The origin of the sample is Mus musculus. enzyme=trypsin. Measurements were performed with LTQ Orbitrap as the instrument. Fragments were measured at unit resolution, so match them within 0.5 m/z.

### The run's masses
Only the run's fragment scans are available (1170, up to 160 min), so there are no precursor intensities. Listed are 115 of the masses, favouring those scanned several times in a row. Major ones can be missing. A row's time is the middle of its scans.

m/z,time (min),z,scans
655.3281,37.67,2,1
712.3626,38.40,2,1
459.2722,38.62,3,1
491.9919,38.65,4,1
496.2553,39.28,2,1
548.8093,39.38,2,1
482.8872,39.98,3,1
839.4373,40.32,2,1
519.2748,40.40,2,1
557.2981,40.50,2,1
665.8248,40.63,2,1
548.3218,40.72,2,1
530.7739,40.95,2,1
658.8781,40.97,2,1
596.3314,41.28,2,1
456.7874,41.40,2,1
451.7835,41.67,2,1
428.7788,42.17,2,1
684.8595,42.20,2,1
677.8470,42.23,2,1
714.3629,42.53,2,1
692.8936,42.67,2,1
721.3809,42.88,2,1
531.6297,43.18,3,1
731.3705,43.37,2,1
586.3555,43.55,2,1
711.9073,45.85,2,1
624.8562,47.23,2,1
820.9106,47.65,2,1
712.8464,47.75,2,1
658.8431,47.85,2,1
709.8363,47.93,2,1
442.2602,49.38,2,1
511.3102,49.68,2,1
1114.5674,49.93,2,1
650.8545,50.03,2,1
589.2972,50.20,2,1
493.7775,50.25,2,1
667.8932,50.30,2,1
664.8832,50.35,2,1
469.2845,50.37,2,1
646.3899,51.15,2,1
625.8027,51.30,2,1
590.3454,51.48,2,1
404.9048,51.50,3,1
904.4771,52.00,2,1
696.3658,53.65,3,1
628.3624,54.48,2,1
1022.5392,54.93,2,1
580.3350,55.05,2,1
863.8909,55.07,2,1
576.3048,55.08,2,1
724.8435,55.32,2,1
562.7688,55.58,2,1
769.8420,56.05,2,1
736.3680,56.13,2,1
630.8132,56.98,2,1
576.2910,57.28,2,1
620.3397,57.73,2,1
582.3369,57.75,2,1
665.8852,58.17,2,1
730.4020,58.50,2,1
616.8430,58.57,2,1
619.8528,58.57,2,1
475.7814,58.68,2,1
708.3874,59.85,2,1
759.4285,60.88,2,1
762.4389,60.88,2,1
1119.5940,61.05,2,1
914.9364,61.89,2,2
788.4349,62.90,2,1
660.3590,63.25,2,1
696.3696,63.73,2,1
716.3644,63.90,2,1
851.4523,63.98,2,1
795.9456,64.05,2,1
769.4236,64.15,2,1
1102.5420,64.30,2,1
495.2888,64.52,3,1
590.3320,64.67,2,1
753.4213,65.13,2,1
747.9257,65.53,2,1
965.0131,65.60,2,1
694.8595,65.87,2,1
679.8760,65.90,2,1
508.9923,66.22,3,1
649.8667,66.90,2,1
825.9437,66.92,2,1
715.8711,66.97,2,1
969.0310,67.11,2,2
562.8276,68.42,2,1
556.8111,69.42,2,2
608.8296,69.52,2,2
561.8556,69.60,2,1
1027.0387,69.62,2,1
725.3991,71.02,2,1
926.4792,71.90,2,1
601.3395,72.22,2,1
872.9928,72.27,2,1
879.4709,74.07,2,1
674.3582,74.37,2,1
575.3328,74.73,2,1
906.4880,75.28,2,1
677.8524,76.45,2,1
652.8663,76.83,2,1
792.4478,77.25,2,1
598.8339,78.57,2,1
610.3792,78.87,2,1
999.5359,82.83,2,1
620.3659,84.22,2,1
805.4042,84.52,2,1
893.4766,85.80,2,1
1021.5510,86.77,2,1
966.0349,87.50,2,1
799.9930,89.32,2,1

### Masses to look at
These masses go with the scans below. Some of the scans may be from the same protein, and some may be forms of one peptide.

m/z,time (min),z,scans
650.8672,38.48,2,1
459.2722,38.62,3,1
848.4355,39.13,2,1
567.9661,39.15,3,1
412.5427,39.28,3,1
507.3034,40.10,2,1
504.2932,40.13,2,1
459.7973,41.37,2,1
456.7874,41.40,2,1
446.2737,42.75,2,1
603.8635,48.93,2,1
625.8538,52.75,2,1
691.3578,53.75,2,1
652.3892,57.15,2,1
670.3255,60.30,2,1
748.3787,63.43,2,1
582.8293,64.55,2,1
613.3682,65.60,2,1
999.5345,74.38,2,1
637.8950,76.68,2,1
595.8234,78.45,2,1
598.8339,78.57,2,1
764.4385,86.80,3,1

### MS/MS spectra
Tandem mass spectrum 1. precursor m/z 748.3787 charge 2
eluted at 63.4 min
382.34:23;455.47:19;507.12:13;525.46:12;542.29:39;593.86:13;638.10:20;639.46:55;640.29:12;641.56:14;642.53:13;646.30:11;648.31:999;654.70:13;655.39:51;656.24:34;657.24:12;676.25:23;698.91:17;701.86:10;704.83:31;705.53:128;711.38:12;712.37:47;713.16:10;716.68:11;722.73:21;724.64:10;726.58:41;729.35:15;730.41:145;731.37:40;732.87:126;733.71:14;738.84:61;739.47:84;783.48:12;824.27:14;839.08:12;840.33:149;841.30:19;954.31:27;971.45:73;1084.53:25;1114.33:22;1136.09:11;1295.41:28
Hits:
1. VTPNLMGQLC[Carbamidomethyl]GSGR[Label:13C(6)] 99%
Identified fragments: 648.31 -> y12²⁺, 840.33 -> y8, 739.47 -> parent-H2O²⁺, 971.45 -> y9, 655.39 -> y6, 542.29 -> y5, 1295.41 -> y12, 1084.53 -> y10, 382.34 -> y4, 1114.33 -> b10

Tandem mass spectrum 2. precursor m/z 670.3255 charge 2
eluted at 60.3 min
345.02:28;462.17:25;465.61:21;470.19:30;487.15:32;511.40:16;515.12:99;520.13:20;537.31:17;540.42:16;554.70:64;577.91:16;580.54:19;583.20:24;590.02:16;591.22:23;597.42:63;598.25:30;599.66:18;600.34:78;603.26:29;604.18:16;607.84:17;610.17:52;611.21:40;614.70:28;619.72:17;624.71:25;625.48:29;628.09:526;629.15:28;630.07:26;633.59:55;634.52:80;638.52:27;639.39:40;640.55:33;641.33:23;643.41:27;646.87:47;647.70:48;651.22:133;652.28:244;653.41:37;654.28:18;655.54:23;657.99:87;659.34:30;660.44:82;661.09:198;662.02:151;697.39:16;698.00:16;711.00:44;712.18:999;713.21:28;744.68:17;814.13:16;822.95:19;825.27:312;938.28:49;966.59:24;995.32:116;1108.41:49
Hits:
1. AC[Carbamidomethyl]LGLLPC[Carbamidomethyl]C[Carbamidomethyl]NR[Label:13C(6)] 99%
Identified fragments: 712.18 -> y5, 628.09 -> b6, 825.27 -> y6, 661.09 -> parent-H2O²⁺, 995.32 -> y8, 515.12 -> b5, 634.52 -> y10²⁺, 554.70 -> y9²⁺, 610.17 -> b6-H2O, 1108.41 -> y9, 938.28 -> y7, 487.15 -> a5, 629.15 -> b6 isotope, 345.02 -> b3, 713.21 -> y5 isotope

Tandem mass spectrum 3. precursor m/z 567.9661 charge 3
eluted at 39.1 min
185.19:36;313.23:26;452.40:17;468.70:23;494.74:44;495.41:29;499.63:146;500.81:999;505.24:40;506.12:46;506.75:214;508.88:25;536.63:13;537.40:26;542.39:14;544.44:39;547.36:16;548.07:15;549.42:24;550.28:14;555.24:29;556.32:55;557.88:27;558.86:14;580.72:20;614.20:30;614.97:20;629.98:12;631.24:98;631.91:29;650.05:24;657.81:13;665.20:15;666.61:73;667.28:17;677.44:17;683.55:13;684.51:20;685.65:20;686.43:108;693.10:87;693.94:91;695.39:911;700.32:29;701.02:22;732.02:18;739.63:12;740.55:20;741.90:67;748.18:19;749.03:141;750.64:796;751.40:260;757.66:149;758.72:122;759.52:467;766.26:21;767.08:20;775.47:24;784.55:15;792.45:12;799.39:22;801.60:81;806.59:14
Hits:
1. AIQGATSHHLGQNFSK[Label:13C(6)] 99%
Identified fragments: 695.39 -> y13²⁺, 750.64 -> y14-H2O²⁺, 759.52 -> y14²⁺, 506.75 -> y14³⁺, 686.43 -> y6, 631.24 -> y11²⁺, 185.19 -> b2, 313.23 -> b3, 508.88 -> b10²⁺, 775.47 -> b15²⁺, 799.39 -> y7

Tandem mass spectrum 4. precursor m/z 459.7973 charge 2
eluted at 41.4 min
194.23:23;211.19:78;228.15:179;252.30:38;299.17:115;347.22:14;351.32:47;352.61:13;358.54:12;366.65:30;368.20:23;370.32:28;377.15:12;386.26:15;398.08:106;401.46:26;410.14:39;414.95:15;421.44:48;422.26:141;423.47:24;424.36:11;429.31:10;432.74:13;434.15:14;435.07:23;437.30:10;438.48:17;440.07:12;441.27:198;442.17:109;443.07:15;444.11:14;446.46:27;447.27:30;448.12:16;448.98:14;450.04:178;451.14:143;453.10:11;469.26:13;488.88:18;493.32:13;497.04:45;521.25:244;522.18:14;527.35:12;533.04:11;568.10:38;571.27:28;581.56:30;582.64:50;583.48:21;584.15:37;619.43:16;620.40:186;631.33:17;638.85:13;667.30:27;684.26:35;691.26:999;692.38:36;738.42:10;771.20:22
Hits:
1. VQAVVAVAR[Label:13C(6)] 99%
Identified fragments: 691.26 -> y7, 521.25 -> y5, 620.40 -> y6, 228.15 -> b2, 422.26 -> y4, 299.17 -> b3, 398.08 -> b4, 211.19 -> b2-NH3, 351.32 -> y3, 252.30 -> y2, 692.38 -> y7 isotope, 667.30 -> b7, 522.18 -> y5 isotope

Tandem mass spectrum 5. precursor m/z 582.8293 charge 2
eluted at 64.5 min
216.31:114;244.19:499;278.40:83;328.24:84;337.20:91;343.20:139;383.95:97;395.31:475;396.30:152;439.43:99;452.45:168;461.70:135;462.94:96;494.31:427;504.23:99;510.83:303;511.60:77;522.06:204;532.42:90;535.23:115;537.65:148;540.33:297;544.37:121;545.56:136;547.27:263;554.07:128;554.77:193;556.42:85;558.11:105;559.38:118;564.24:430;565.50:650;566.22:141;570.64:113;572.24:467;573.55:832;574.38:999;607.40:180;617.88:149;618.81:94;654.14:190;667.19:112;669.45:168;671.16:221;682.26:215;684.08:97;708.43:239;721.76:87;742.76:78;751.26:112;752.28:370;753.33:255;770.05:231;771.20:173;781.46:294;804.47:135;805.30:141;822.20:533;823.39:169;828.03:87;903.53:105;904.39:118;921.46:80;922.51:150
Hits:
1. GWVNTLVGGQK[Label:13C(6)] 99%
Identified fragments: 573.55 -> parent-H2O²⁺, 822.20 -> y8, 244.19 -> b2, 395.31 -> y4, 494.31 -> y5, 540.33 -> b5-H2O, 708.43 -> y7, 671.16 -> b6, 607.40 -> y6, 823.39 -> y8 isotope, 396.30 -> y4 isotope, 343.20 -> b3, 804.47 -> y8-H2O, 558.11 -> b5, 921.46 -> y9

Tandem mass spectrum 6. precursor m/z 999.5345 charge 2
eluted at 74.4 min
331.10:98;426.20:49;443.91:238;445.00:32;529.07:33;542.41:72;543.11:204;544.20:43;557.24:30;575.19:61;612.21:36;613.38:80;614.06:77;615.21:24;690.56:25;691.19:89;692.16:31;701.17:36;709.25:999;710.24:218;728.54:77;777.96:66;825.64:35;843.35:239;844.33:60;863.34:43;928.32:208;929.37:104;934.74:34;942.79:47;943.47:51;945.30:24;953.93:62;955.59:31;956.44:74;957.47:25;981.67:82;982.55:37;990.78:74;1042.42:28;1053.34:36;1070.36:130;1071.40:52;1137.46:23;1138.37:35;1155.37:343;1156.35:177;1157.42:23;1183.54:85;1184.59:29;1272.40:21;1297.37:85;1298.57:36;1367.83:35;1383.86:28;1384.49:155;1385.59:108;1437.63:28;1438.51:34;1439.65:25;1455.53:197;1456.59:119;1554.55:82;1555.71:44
Hits: no confident match

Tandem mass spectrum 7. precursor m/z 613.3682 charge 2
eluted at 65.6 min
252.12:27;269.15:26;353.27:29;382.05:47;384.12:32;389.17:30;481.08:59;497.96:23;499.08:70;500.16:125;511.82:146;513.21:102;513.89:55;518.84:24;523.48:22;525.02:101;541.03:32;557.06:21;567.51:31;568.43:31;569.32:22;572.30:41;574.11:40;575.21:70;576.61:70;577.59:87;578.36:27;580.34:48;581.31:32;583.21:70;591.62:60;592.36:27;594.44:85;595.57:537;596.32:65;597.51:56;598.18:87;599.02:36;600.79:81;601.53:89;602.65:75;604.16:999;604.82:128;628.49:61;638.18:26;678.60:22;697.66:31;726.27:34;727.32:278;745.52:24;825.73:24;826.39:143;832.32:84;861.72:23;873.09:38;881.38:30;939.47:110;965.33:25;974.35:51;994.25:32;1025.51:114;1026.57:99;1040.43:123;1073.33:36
Hits:
1. GQTLVVQFTVK[Label:13C(6)] 99%
Identified fragments: 604.16 -> parent-H2O²⁺, 727.32 -> y6, 511.82 -> y9-H2O²⁺, 826.39 -> y7, 500.16 -> y4, 1040.43 -> y9, 939.47 -> y8, 598.18 -> b6, 499.08 -> b5, 481.08 -> b5-H2O, 974.35 -> b9, 382.05 -> b4-H2O, 599.02 -> b6 isotope, 726.27 -> b7, 252.12 -> y2

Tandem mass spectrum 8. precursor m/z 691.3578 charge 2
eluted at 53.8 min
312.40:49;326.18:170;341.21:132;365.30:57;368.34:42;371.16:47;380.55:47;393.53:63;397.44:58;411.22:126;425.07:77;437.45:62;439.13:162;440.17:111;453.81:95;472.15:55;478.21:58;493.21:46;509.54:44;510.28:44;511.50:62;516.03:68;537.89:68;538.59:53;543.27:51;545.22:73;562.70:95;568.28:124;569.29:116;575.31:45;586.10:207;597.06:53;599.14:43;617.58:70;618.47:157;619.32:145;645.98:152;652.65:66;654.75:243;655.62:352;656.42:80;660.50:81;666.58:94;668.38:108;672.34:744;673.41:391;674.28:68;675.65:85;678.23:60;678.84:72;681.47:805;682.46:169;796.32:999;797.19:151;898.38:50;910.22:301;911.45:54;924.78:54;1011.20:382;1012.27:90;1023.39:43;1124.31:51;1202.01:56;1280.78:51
Hits:
1. GSIITNPC[Carbamidomethyl]VVC[Carbamidomethyl]R[Label:13C(6)] 99%
Identified fragments: 796.32 -> y6, 1011.20 -> y8, 910.22 -> y7, 586.10 -> b6, 797.19 -> y6 isotope, 341.21 -> y2, 568.28 -> b6-H2O, 562.70 -> y9²⁺, 1012.27 -> y8 isotope, 472.15 -> b5, 1124.31 -> y9, 371.16 -> b4, 1023.39 -> b10-H2O

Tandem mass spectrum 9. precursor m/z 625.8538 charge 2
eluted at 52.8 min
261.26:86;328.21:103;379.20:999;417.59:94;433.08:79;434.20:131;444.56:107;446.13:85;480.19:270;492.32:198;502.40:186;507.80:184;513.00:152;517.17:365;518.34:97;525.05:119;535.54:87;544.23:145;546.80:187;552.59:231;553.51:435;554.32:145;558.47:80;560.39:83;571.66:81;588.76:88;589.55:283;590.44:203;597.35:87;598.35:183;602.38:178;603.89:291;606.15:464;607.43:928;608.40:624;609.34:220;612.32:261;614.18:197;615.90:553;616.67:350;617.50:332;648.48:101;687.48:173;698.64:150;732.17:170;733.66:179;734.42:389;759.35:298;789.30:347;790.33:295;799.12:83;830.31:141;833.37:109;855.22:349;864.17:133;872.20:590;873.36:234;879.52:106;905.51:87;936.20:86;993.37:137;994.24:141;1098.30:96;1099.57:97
Hits:
1. AFQAVQNLPTR[Label:13C(6)] 99%
Identified fragments: 379.20 -> y3, 606.15 -> y5, 734.42 -> y6, 517.17 -> b5, 759.35 -> b7, 492.32 -> y4, 833.37 -> y7, 518.34 -> b5 isotope

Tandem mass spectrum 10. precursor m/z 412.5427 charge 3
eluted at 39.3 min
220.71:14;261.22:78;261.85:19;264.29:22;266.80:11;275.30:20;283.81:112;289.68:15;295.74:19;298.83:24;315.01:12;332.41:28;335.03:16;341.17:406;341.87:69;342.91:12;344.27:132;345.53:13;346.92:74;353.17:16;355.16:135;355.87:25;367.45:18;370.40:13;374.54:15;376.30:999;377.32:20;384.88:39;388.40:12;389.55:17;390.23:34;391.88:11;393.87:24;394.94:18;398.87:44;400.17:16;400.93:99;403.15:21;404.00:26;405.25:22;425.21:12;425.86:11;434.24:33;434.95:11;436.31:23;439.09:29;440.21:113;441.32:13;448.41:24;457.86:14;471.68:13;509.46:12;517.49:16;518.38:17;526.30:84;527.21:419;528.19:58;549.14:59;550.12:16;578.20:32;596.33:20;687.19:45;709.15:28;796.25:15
Hits:
1. AIHNIC[Carbamidomethyl]SVC[Carbamidomethyl]R[Label:13C(6)] 99%
Identified fragments: 527.21 -> y4, 341.17 -> y2, 355.16 -> b6²⁺, 344.27 -> y5²⁺, 440.21 -> y3, 400.93 -> y6²⁺, 526.30 -> y8²⁺, 549.14 -> b5, 687.19 -> y5, 398.87 -> b7²⁺, 709.15 -> b6, 436.31 -> b4, 550.12 -> b5 isotope, 441.32 -> y3 isotope

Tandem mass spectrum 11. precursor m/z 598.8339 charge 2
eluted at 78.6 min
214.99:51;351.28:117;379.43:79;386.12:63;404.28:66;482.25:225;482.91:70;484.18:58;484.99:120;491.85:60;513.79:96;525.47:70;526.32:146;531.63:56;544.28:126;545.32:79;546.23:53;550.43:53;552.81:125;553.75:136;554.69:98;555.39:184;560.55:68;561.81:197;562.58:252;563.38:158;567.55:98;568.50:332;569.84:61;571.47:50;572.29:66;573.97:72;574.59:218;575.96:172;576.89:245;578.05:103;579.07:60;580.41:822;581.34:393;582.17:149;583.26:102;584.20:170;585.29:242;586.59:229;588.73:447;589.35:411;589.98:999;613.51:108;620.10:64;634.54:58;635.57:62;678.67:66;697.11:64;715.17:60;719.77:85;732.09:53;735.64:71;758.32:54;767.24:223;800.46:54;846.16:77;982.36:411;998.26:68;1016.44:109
Hits:
1. TLSQWVMGIR[Label:13C(6)] 99%
Identified fragments: 589.98 -> parent-H2O²⁺, 982.36 -> y8, 482.25 -> y4, 767.24 -> y6, 351.28 -> y3, 1016.44 -> b9, 846.16 -> b7, 491.85 -> y8²⁺, 715.17 -> b6, 214.99 -> b2

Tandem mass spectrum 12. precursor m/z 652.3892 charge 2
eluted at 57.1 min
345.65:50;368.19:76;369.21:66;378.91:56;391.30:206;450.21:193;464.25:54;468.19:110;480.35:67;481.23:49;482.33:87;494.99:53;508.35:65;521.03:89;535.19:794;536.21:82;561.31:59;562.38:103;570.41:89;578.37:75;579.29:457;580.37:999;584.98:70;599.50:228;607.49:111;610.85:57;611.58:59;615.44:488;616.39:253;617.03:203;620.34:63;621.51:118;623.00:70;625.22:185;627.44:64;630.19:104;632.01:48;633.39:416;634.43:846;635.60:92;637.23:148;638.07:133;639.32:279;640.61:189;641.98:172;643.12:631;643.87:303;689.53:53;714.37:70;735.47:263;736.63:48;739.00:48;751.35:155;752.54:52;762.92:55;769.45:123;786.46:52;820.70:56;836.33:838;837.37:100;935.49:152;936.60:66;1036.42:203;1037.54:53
Hits:
1. APVTVTSLPASVR[Label:13C(6)] 99%
Identified fragments: 836.33 -> y8, 535.19 -> y5, 643.12 -> parent-H2O²⁺, 735.47 -> y7, 617.03 -> y12²⁺, 1036.42 -> y10, 450.21 -> b5-H2O, 751.35 -> b8-H2O, 935.49 -> y9, 769.45 -> b8, 468.19 -> b5, 837.37 -> y8 isotope, 536.21 -> y5 isotope, 368.19 -> y7²⁺, 936.60 -> y9 isotope, 1037.54 -> y10 isotope, 752.54 -> b8-H2O isotope, 736.63 -> y7 isotope

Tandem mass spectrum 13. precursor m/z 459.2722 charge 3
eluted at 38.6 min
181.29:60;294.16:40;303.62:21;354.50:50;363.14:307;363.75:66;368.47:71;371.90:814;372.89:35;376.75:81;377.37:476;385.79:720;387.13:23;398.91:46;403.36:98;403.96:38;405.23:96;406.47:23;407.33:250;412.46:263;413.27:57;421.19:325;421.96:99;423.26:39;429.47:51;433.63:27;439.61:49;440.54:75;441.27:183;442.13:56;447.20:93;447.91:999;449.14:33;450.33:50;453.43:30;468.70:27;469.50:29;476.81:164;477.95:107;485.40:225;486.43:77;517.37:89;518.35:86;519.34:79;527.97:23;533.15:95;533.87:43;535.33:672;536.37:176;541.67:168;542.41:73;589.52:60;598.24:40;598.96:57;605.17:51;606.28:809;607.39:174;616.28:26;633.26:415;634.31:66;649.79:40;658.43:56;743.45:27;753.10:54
Hits:
1. R[Label:13C(6)]LENNHAQLLR[Label:13C(6)] 99%
Identified fragments: 606.28 -> y5, 385.79 -> b6²⁺, 535.33 -> y4, 377.37 -> a3, 633.26 -> b5, 421.19 -> b7²⁺, 412.46 -> b7-H2O²⁺, 407.33 -> y3, 485.40 -> b8²⁺, 536.37 -> y4 isotope, 541.67 -> b9²⁺ or y9-H2O²⁺, 405.23 -> b3, 517.37 -> y4-H2O, 376.75 -> b6-H2O²⁺, 634.31 -> b5 isotope, 294.16 -> y2, 743.45 -> y6

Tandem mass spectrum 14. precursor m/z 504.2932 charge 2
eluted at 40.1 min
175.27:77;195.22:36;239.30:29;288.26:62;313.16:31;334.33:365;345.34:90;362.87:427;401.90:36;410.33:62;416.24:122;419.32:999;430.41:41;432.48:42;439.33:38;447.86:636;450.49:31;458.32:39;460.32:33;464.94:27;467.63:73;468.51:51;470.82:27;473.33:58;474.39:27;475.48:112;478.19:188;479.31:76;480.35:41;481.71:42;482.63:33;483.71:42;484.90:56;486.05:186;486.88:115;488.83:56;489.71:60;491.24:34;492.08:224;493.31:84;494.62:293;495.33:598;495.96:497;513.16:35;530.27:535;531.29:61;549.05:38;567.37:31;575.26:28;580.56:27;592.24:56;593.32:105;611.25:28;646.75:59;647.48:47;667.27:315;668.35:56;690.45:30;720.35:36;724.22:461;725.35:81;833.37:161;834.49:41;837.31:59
Hits:
1. LGLGHNQIR 99%
Identified fragments: 419.32 -> y7²⁺, 447.86 -> y8²⁺, 495.33 -> parent-H2O²⁺, 530.27 -> y4, 724.22 -> y6, 362.87 -> y6²⁺, 334.33 -> y5²⁺, 667.27 -> y5, 478.19 -> b5, 833.37 -> b8, 416.24 -> y3, 725.35 -> y6 isotope, 479.31 -> b5 isotope, 288.26 -> y2, 531.29 -> y4 isotope, 592.24 -> b6, 668.35 -> y5 isotope, 834.49 -> b8 isotope, 720.35 -> b7, 313.16 -> a4, 575.26 -> b6-NH3

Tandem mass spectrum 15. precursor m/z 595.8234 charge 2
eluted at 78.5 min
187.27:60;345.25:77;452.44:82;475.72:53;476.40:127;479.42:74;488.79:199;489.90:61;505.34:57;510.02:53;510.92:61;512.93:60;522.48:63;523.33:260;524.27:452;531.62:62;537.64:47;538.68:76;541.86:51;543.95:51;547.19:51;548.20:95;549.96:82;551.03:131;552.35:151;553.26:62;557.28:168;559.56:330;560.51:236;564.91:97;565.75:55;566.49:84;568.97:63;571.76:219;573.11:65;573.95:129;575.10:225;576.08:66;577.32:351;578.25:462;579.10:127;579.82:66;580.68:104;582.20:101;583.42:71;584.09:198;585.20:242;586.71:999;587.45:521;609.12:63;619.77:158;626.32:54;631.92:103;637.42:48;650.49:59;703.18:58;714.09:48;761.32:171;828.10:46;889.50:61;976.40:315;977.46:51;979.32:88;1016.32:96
Relative to scan 11, the neutral mass is about 6.02 Da lighter. Shared peaks include scan 11's b9. Moved by the same mass, divided by the ion's charge: that scan's y3 to 345.25, y4 to 476.40, y6 to 761.32, y8 to 976.40, y8²⁺ to 488.79.
Hits:
1. TLSQWVMGIR 99%
Identified fragments: 586.71 -> parent-H2O²⁺, 976.40 -> y8, 575.10 -> y5, 488.79 -> y8²⁺, 761.32 -> y6, 476.40 -> y4, 1016.32 -> b9, 345.25 -> y3, 576.08 -> y5 isotope, 889.50 -> y7, 977.46 -> y8 isotope

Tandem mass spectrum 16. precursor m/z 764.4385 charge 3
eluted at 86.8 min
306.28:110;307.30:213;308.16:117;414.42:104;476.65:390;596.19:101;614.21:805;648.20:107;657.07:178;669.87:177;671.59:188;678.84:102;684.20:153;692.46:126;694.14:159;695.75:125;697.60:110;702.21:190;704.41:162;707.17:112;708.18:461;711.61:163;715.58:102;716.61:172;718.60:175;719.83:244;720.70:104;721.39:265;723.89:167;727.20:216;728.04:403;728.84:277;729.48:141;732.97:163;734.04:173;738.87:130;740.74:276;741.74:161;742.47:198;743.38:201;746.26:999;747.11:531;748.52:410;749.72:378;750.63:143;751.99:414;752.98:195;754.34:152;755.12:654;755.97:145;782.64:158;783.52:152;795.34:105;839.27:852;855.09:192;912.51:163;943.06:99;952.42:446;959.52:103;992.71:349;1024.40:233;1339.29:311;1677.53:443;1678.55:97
Hits:
1. QILLGPNTGLSGGMPGALPPLPGK[Label:13C(6)] 90%
Identified fragments: 839.27 -> b18²⁺, 614.21 -> y6, 952.42 -> y10, 1677.53 -> b18, 728.04 -> y16²⁺, 476.65 -> y10²⁺, 992.71 -> b21²⁺, 1339.29 -> b14, 727.20 -> y7, 912.51 -> y20²⁺, 782.64 -> b17²⁺, 1678.55 -> b18 isotope

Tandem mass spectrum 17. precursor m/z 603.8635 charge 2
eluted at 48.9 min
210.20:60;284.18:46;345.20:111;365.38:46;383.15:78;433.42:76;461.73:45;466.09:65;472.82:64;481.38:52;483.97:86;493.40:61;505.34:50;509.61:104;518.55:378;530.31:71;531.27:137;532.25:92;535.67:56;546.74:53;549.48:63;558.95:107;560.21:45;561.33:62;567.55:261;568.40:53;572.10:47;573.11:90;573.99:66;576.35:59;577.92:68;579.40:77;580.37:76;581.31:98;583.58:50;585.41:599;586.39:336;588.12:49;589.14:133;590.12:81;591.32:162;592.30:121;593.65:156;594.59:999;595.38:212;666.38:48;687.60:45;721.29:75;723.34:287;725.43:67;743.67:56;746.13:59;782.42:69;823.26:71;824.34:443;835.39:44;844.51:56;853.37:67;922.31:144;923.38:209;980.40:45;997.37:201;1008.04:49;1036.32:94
Hits:
1. VAIVTGANTGIGK[Label:13C(6)] 99%
Identified fragments: 594.59 -> parent-H2O²⁺, 824.34 -> y9, 518.55 -> y11²⁺, 723.34 -> y8, 923.38 -> y10, 997.37 -> b11, 1036.32 -> y11 or b12-H2O, 483.97 -> b5, 383.15 -> b4, 466.09 -> b5-H2O, 210.20 -> y2, 666.38 -> y7, 284.18 -> b3, 980.40 -> b11-NH3

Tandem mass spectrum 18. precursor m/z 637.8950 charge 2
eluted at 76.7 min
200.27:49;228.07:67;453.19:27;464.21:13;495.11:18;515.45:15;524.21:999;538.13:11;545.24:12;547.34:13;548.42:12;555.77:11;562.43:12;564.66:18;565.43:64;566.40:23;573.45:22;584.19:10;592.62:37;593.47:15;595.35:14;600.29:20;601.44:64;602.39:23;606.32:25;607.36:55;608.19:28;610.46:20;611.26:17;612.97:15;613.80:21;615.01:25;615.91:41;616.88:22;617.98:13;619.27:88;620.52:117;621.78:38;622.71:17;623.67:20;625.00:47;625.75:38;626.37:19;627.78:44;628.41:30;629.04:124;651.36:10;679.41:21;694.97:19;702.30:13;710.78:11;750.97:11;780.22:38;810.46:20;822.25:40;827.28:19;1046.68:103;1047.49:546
Hits:
1. NIPGITLLNVSK[Label:13C(6)] 30%
Identified fragments: 524.21 -> y10²⁺, 1047.49 -> y10, 629.04 -> parent-H2O²⁺, 228.07 -> b2, 822.25 -> b8, 780.22 -> y7, 453.19 -> y4, 679.41 -> y6

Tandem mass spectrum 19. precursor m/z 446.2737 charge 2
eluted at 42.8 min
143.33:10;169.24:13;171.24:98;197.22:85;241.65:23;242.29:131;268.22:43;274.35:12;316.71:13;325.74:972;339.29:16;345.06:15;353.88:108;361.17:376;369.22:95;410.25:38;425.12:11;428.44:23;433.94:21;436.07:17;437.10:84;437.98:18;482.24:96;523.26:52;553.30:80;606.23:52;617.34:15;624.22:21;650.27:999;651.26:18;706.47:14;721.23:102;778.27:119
Hits:
1. LGAPALTSR[Label:13C(6)] 99%
Identified fragments: 650.27 -> y6, 325.74 -> y6²⁺, 361.17 -> y7²⁺, 242.29 -> b3, 778.27 -> y8, 721.23 -> y7, 171.24 -> b2, 482.24 -> y4, 369.22 -> y3, 437.10 -> parent-H2O²⁺, 553.30 -> y5, 523.26 -> b6, 606.23 -> b7-H2O, 268.22 -> y2, 410.25 -> b5, 241.65 -> y4²⁺, 624.22 -> b7, 651.26 -> y6 isotope

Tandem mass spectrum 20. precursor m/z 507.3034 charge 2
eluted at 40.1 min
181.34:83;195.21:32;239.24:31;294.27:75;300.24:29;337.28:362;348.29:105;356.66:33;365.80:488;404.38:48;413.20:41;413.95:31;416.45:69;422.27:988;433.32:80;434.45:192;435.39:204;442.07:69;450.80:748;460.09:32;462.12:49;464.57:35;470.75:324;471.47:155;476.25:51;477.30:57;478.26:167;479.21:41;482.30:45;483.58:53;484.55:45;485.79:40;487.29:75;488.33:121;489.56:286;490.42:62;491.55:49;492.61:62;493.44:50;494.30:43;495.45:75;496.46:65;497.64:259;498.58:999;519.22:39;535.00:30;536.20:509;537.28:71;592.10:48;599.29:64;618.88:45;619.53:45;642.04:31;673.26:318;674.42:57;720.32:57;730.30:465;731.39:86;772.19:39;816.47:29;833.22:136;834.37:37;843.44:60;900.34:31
Compared with scan 14, this peptide measures about 6.02 Da heavier. Shared peaks include scan 14's b5, b7 and b8. Moved by the same mass, divided by the ion's charge: scan 14's y2 to 294.27, y3 to 422.27, y4 to 536.20, y5 to 673.26, y5²⁺ to 337.28.
Hits:
1. LGLGHNQIR[Label:13C(6)] 99%
Identified fragments: 498.58 -> parent-H2O²⁺, 422.27 -> y3, 450.80 -> y8²⁺, 536.20 -> y4, 365.80 -> y6²⁺, 730.30 -> y6, 337.28 -> y5²⁺, 673.26 -> y5, 478.26 -> b5, 833.22 -> b8, 731.39 -> y6 isotope, 181.34 -> y1, 294.27 -> y2, 537.28 -> y4 isotope, 843.44 -> y7, 720.32 -> b7, 674.42 -> y5 isotope, 479.21 -> b5 isotope, 519.22 -> y4-NH3, 834.37 -> b8 isotope, 900.34 -> y8, 816.47 -> b8-NH3

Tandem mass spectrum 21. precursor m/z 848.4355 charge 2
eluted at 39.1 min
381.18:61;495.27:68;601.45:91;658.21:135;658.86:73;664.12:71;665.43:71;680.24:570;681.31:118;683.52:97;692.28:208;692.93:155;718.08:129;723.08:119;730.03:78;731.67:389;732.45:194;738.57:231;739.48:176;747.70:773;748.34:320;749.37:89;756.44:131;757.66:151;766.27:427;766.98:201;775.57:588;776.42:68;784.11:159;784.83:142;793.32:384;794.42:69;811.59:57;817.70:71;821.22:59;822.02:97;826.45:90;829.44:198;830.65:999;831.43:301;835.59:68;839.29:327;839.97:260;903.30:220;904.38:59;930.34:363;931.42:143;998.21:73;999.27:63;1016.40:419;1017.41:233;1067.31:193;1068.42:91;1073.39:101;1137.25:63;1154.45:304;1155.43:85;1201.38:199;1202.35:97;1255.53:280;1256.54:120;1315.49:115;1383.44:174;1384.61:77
Against scan 3, this peptide measures about 6.02 Da lighter. Moved by the same mass, divided by the ion's charge: scan 3's y6 to 680.24, y7 to 793.32, y13²⁺ to 692.28, y14²⁺ to 756.44.
Hits:
1. AIQGATSHHLGQNFSK 99%
Identified fragments: 680.24 -> y6, 766.27 -> b8, 1016.40 -> b10, 731.67 -> b14²⁺, 793.32 -> y7, 930.34 -> y8, 839.29 -> parent-H2O²⁺, 748.34 -> b8-H2O, 1154.45 -> y10, 1255.53 -> y11, 1017.41 -> b10 isotope, 903.30 -> b9, 692.28 -> y13²⁺, 1201.38 -> b12, 1067.31 -> y9, 1383.44 -> y13, 931.42 -> y8 isotope, 658.21 -> b13²⁺, 756.44 -> y14²⁺, 1256.54 -> y11 isotope, 681.31 -> y6 isotope, 1315.49 -> b13, 1073.39 -> b11, 1202.35 -> b12 isotope, 1068.42 -> y9 isotope, 749.37 -> b8-H2O isotope, 1155.43 -> y10 isotope, 1384.61 -> y13 isotope, 794.42 -> y7 isotope, 495.27 -> y4, 381.18 -> y3, 904.38 -> b9 isotope

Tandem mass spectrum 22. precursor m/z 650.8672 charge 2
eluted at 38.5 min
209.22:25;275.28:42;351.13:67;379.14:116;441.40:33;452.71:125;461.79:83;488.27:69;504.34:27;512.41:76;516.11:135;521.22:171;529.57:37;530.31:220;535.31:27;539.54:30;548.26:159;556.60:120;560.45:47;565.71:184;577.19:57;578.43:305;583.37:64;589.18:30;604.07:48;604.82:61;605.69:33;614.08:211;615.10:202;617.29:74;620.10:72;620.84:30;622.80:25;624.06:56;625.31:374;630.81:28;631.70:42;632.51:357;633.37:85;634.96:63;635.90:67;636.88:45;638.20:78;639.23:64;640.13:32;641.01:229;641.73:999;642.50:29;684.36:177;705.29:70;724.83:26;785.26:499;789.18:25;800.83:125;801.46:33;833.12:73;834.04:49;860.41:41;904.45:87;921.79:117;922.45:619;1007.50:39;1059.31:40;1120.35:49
Hits:
1. AVAHHTTAAFIR[Label:13C(6)] 99%
Identified fragments: 641.73 -> parent-H2O²⁺, 922.45 -> y8, 785.26 -> y7, 530.31 -> y9²⁺, 565.71 -> y10²⁺, 684.36 -> y6, 521.22 -> y9-H2O²⁺, 516.11 -> b5, 452.71 -> y8-H2O²⁺, 379.14 -> b4, 904.45 -> y8-H2O, 461.79 -> y8²⁺, 512.41 -> y4, 617.29 -> b6, 488.27 -> a5, 351.13 -> a4, 583.37 -> y5, 860.41 -> b9, 1007.50 -> b10, 441.40 -> y3

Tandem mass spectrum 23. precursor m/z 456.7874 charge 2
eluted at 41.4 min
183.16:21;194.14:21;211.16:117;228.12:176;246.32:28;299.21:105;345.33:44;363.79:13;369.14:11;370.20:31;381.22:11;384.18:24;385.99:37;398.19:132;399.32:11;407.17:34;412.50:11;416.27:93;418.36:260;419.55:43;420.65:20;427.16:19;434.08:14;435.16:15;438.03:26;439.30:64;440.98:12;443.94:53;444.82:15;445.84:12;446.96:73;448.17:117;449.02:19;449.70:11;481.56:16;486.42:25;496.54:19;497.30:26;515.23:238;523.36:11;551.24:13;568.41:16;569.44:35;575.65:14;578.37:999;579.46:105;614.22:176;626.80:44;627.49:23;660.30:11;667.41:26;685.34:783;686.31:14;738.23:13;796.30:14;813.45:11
Against scan 4, this peptide measures about 6.02 Da lighter. The peaks in common include that scan's b2, b3, b4 and b7. Moved by the same mass: scan 4's y3 to 345.33, y4 to 416.27, y5 to 515.23, y6 to 614.22, y7 to 685.34.
Hits:
1. VQAVVAVAR 99%
Identified fragments: 685.34 -> y7, 515.23 -> y5, 614.22 -> y6, 228.12 -> b2, 398.19 -> b4, 211.16 -> b2-NH3, 299.21 -> b3, 416.27 -> y4, 345.33 -> y3, 407.17 -> y8²⁺, 370.20 -> a4, 667.41 -> b7, 497.30 -> b5, 686.31 -> y7 isotope

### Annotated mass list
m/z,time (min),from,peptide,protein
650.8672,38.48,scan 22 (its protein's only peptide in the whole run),AVAHHTTAAFIR[Label:13C(6)],Psmc4 (rests on one peptide)
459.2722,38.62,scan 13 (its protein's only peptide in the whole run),R[Label:13C(6)]LENNHAQLLR[Label:13C(6)],Cavin2 (rests on one peptide)
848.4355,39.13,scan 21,AIQGATSHHLGQNFSK,Eprs1
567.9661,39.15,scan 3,AIQGATSHHLGQNFSK[Label:13C(6)],Eprs1
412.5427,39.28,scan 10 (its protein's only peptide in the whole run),AIHNIC[Carbamidomethyl]SVC[Carbamidomethyl]R[Label:13C(6)],Tnpo3 (rests on one peptide)
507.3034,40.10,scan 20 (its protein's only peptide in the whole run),LGLGHNQIR[Label:13C(6)],Bgn (rests on one peptide)
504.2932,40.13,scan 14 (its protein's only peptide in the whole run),LGLGHNQIR,Bgn (rests on one peptide)
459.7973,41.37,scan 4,VQAVVAVAR[Label:13C(6)],Sptbn1
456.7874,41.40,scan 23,VQAVVAVAR,Sptbn1
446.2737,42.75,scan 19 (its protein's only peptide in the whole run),LGAPALTSR[Label:13C(6)],Shmt2 (rests on one peptide)
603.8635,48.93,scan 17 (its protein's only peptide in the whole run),VAIVTGANTGIGK[Label:13C(6)],Rdh11 (rests on one peptide)
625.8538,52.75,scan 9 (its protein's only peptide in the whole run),AFQAVQNLPTR[Label:13C(6)],Arhgap18 (rests on one peptide)
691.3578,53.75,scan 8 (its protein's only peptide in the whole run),GSIITNPC[Carbamidomethyl]VVC[Carbamidomethyl]R[Label:13C(6)],Dnaja3 (rests on one peptide)
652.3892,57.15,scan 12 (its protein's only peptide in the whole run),APVTVTSLPASVR[Label:13C(6)],Hcfc1 (rests on one peptide)
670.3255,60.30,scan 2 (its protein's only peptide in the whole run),AC[Carbamidomethyl]LGLLPC[Carbamidomethyl]C[Carbamidomethyl]NR[Label:13C(6)],Itgb4 (rests on one peptide)
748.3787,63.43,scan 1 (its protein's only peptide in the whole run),VTPNLMGQLC[Carbamidomethyl]GSGR[Label:13C(6)],Ecm1 (rests on one peptide)
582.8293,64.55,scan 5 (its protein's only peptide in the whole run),GWVNTLVGGQK[Label:13C(6)],Ide (rests on one peptide)
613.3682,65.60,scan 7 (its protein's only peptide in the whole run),GQTLVVQFTVK[Label:13C(6)],Calr (rests on one peptide)
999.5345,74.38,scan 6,unlabelled,-
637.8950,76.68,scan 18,NIPGITLLNVSK[Label:13C(6)] (only a guess),"Rpl4, if the peptide is right"
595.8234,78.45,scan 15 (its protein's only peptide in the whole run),TLSQWVMGIR,Apbb1ip (rests on one peptide)
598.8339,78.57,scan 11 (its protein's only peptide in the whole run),TLSQWVMGIR[Label:13C(6)],Apbb1ip (rests on one peptide)
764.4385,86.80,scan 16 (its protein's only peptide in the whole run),QILLGPNTGLSGGMPGALPPLPGK[Label:13C(6)],Tomm22 (rests on one peptide)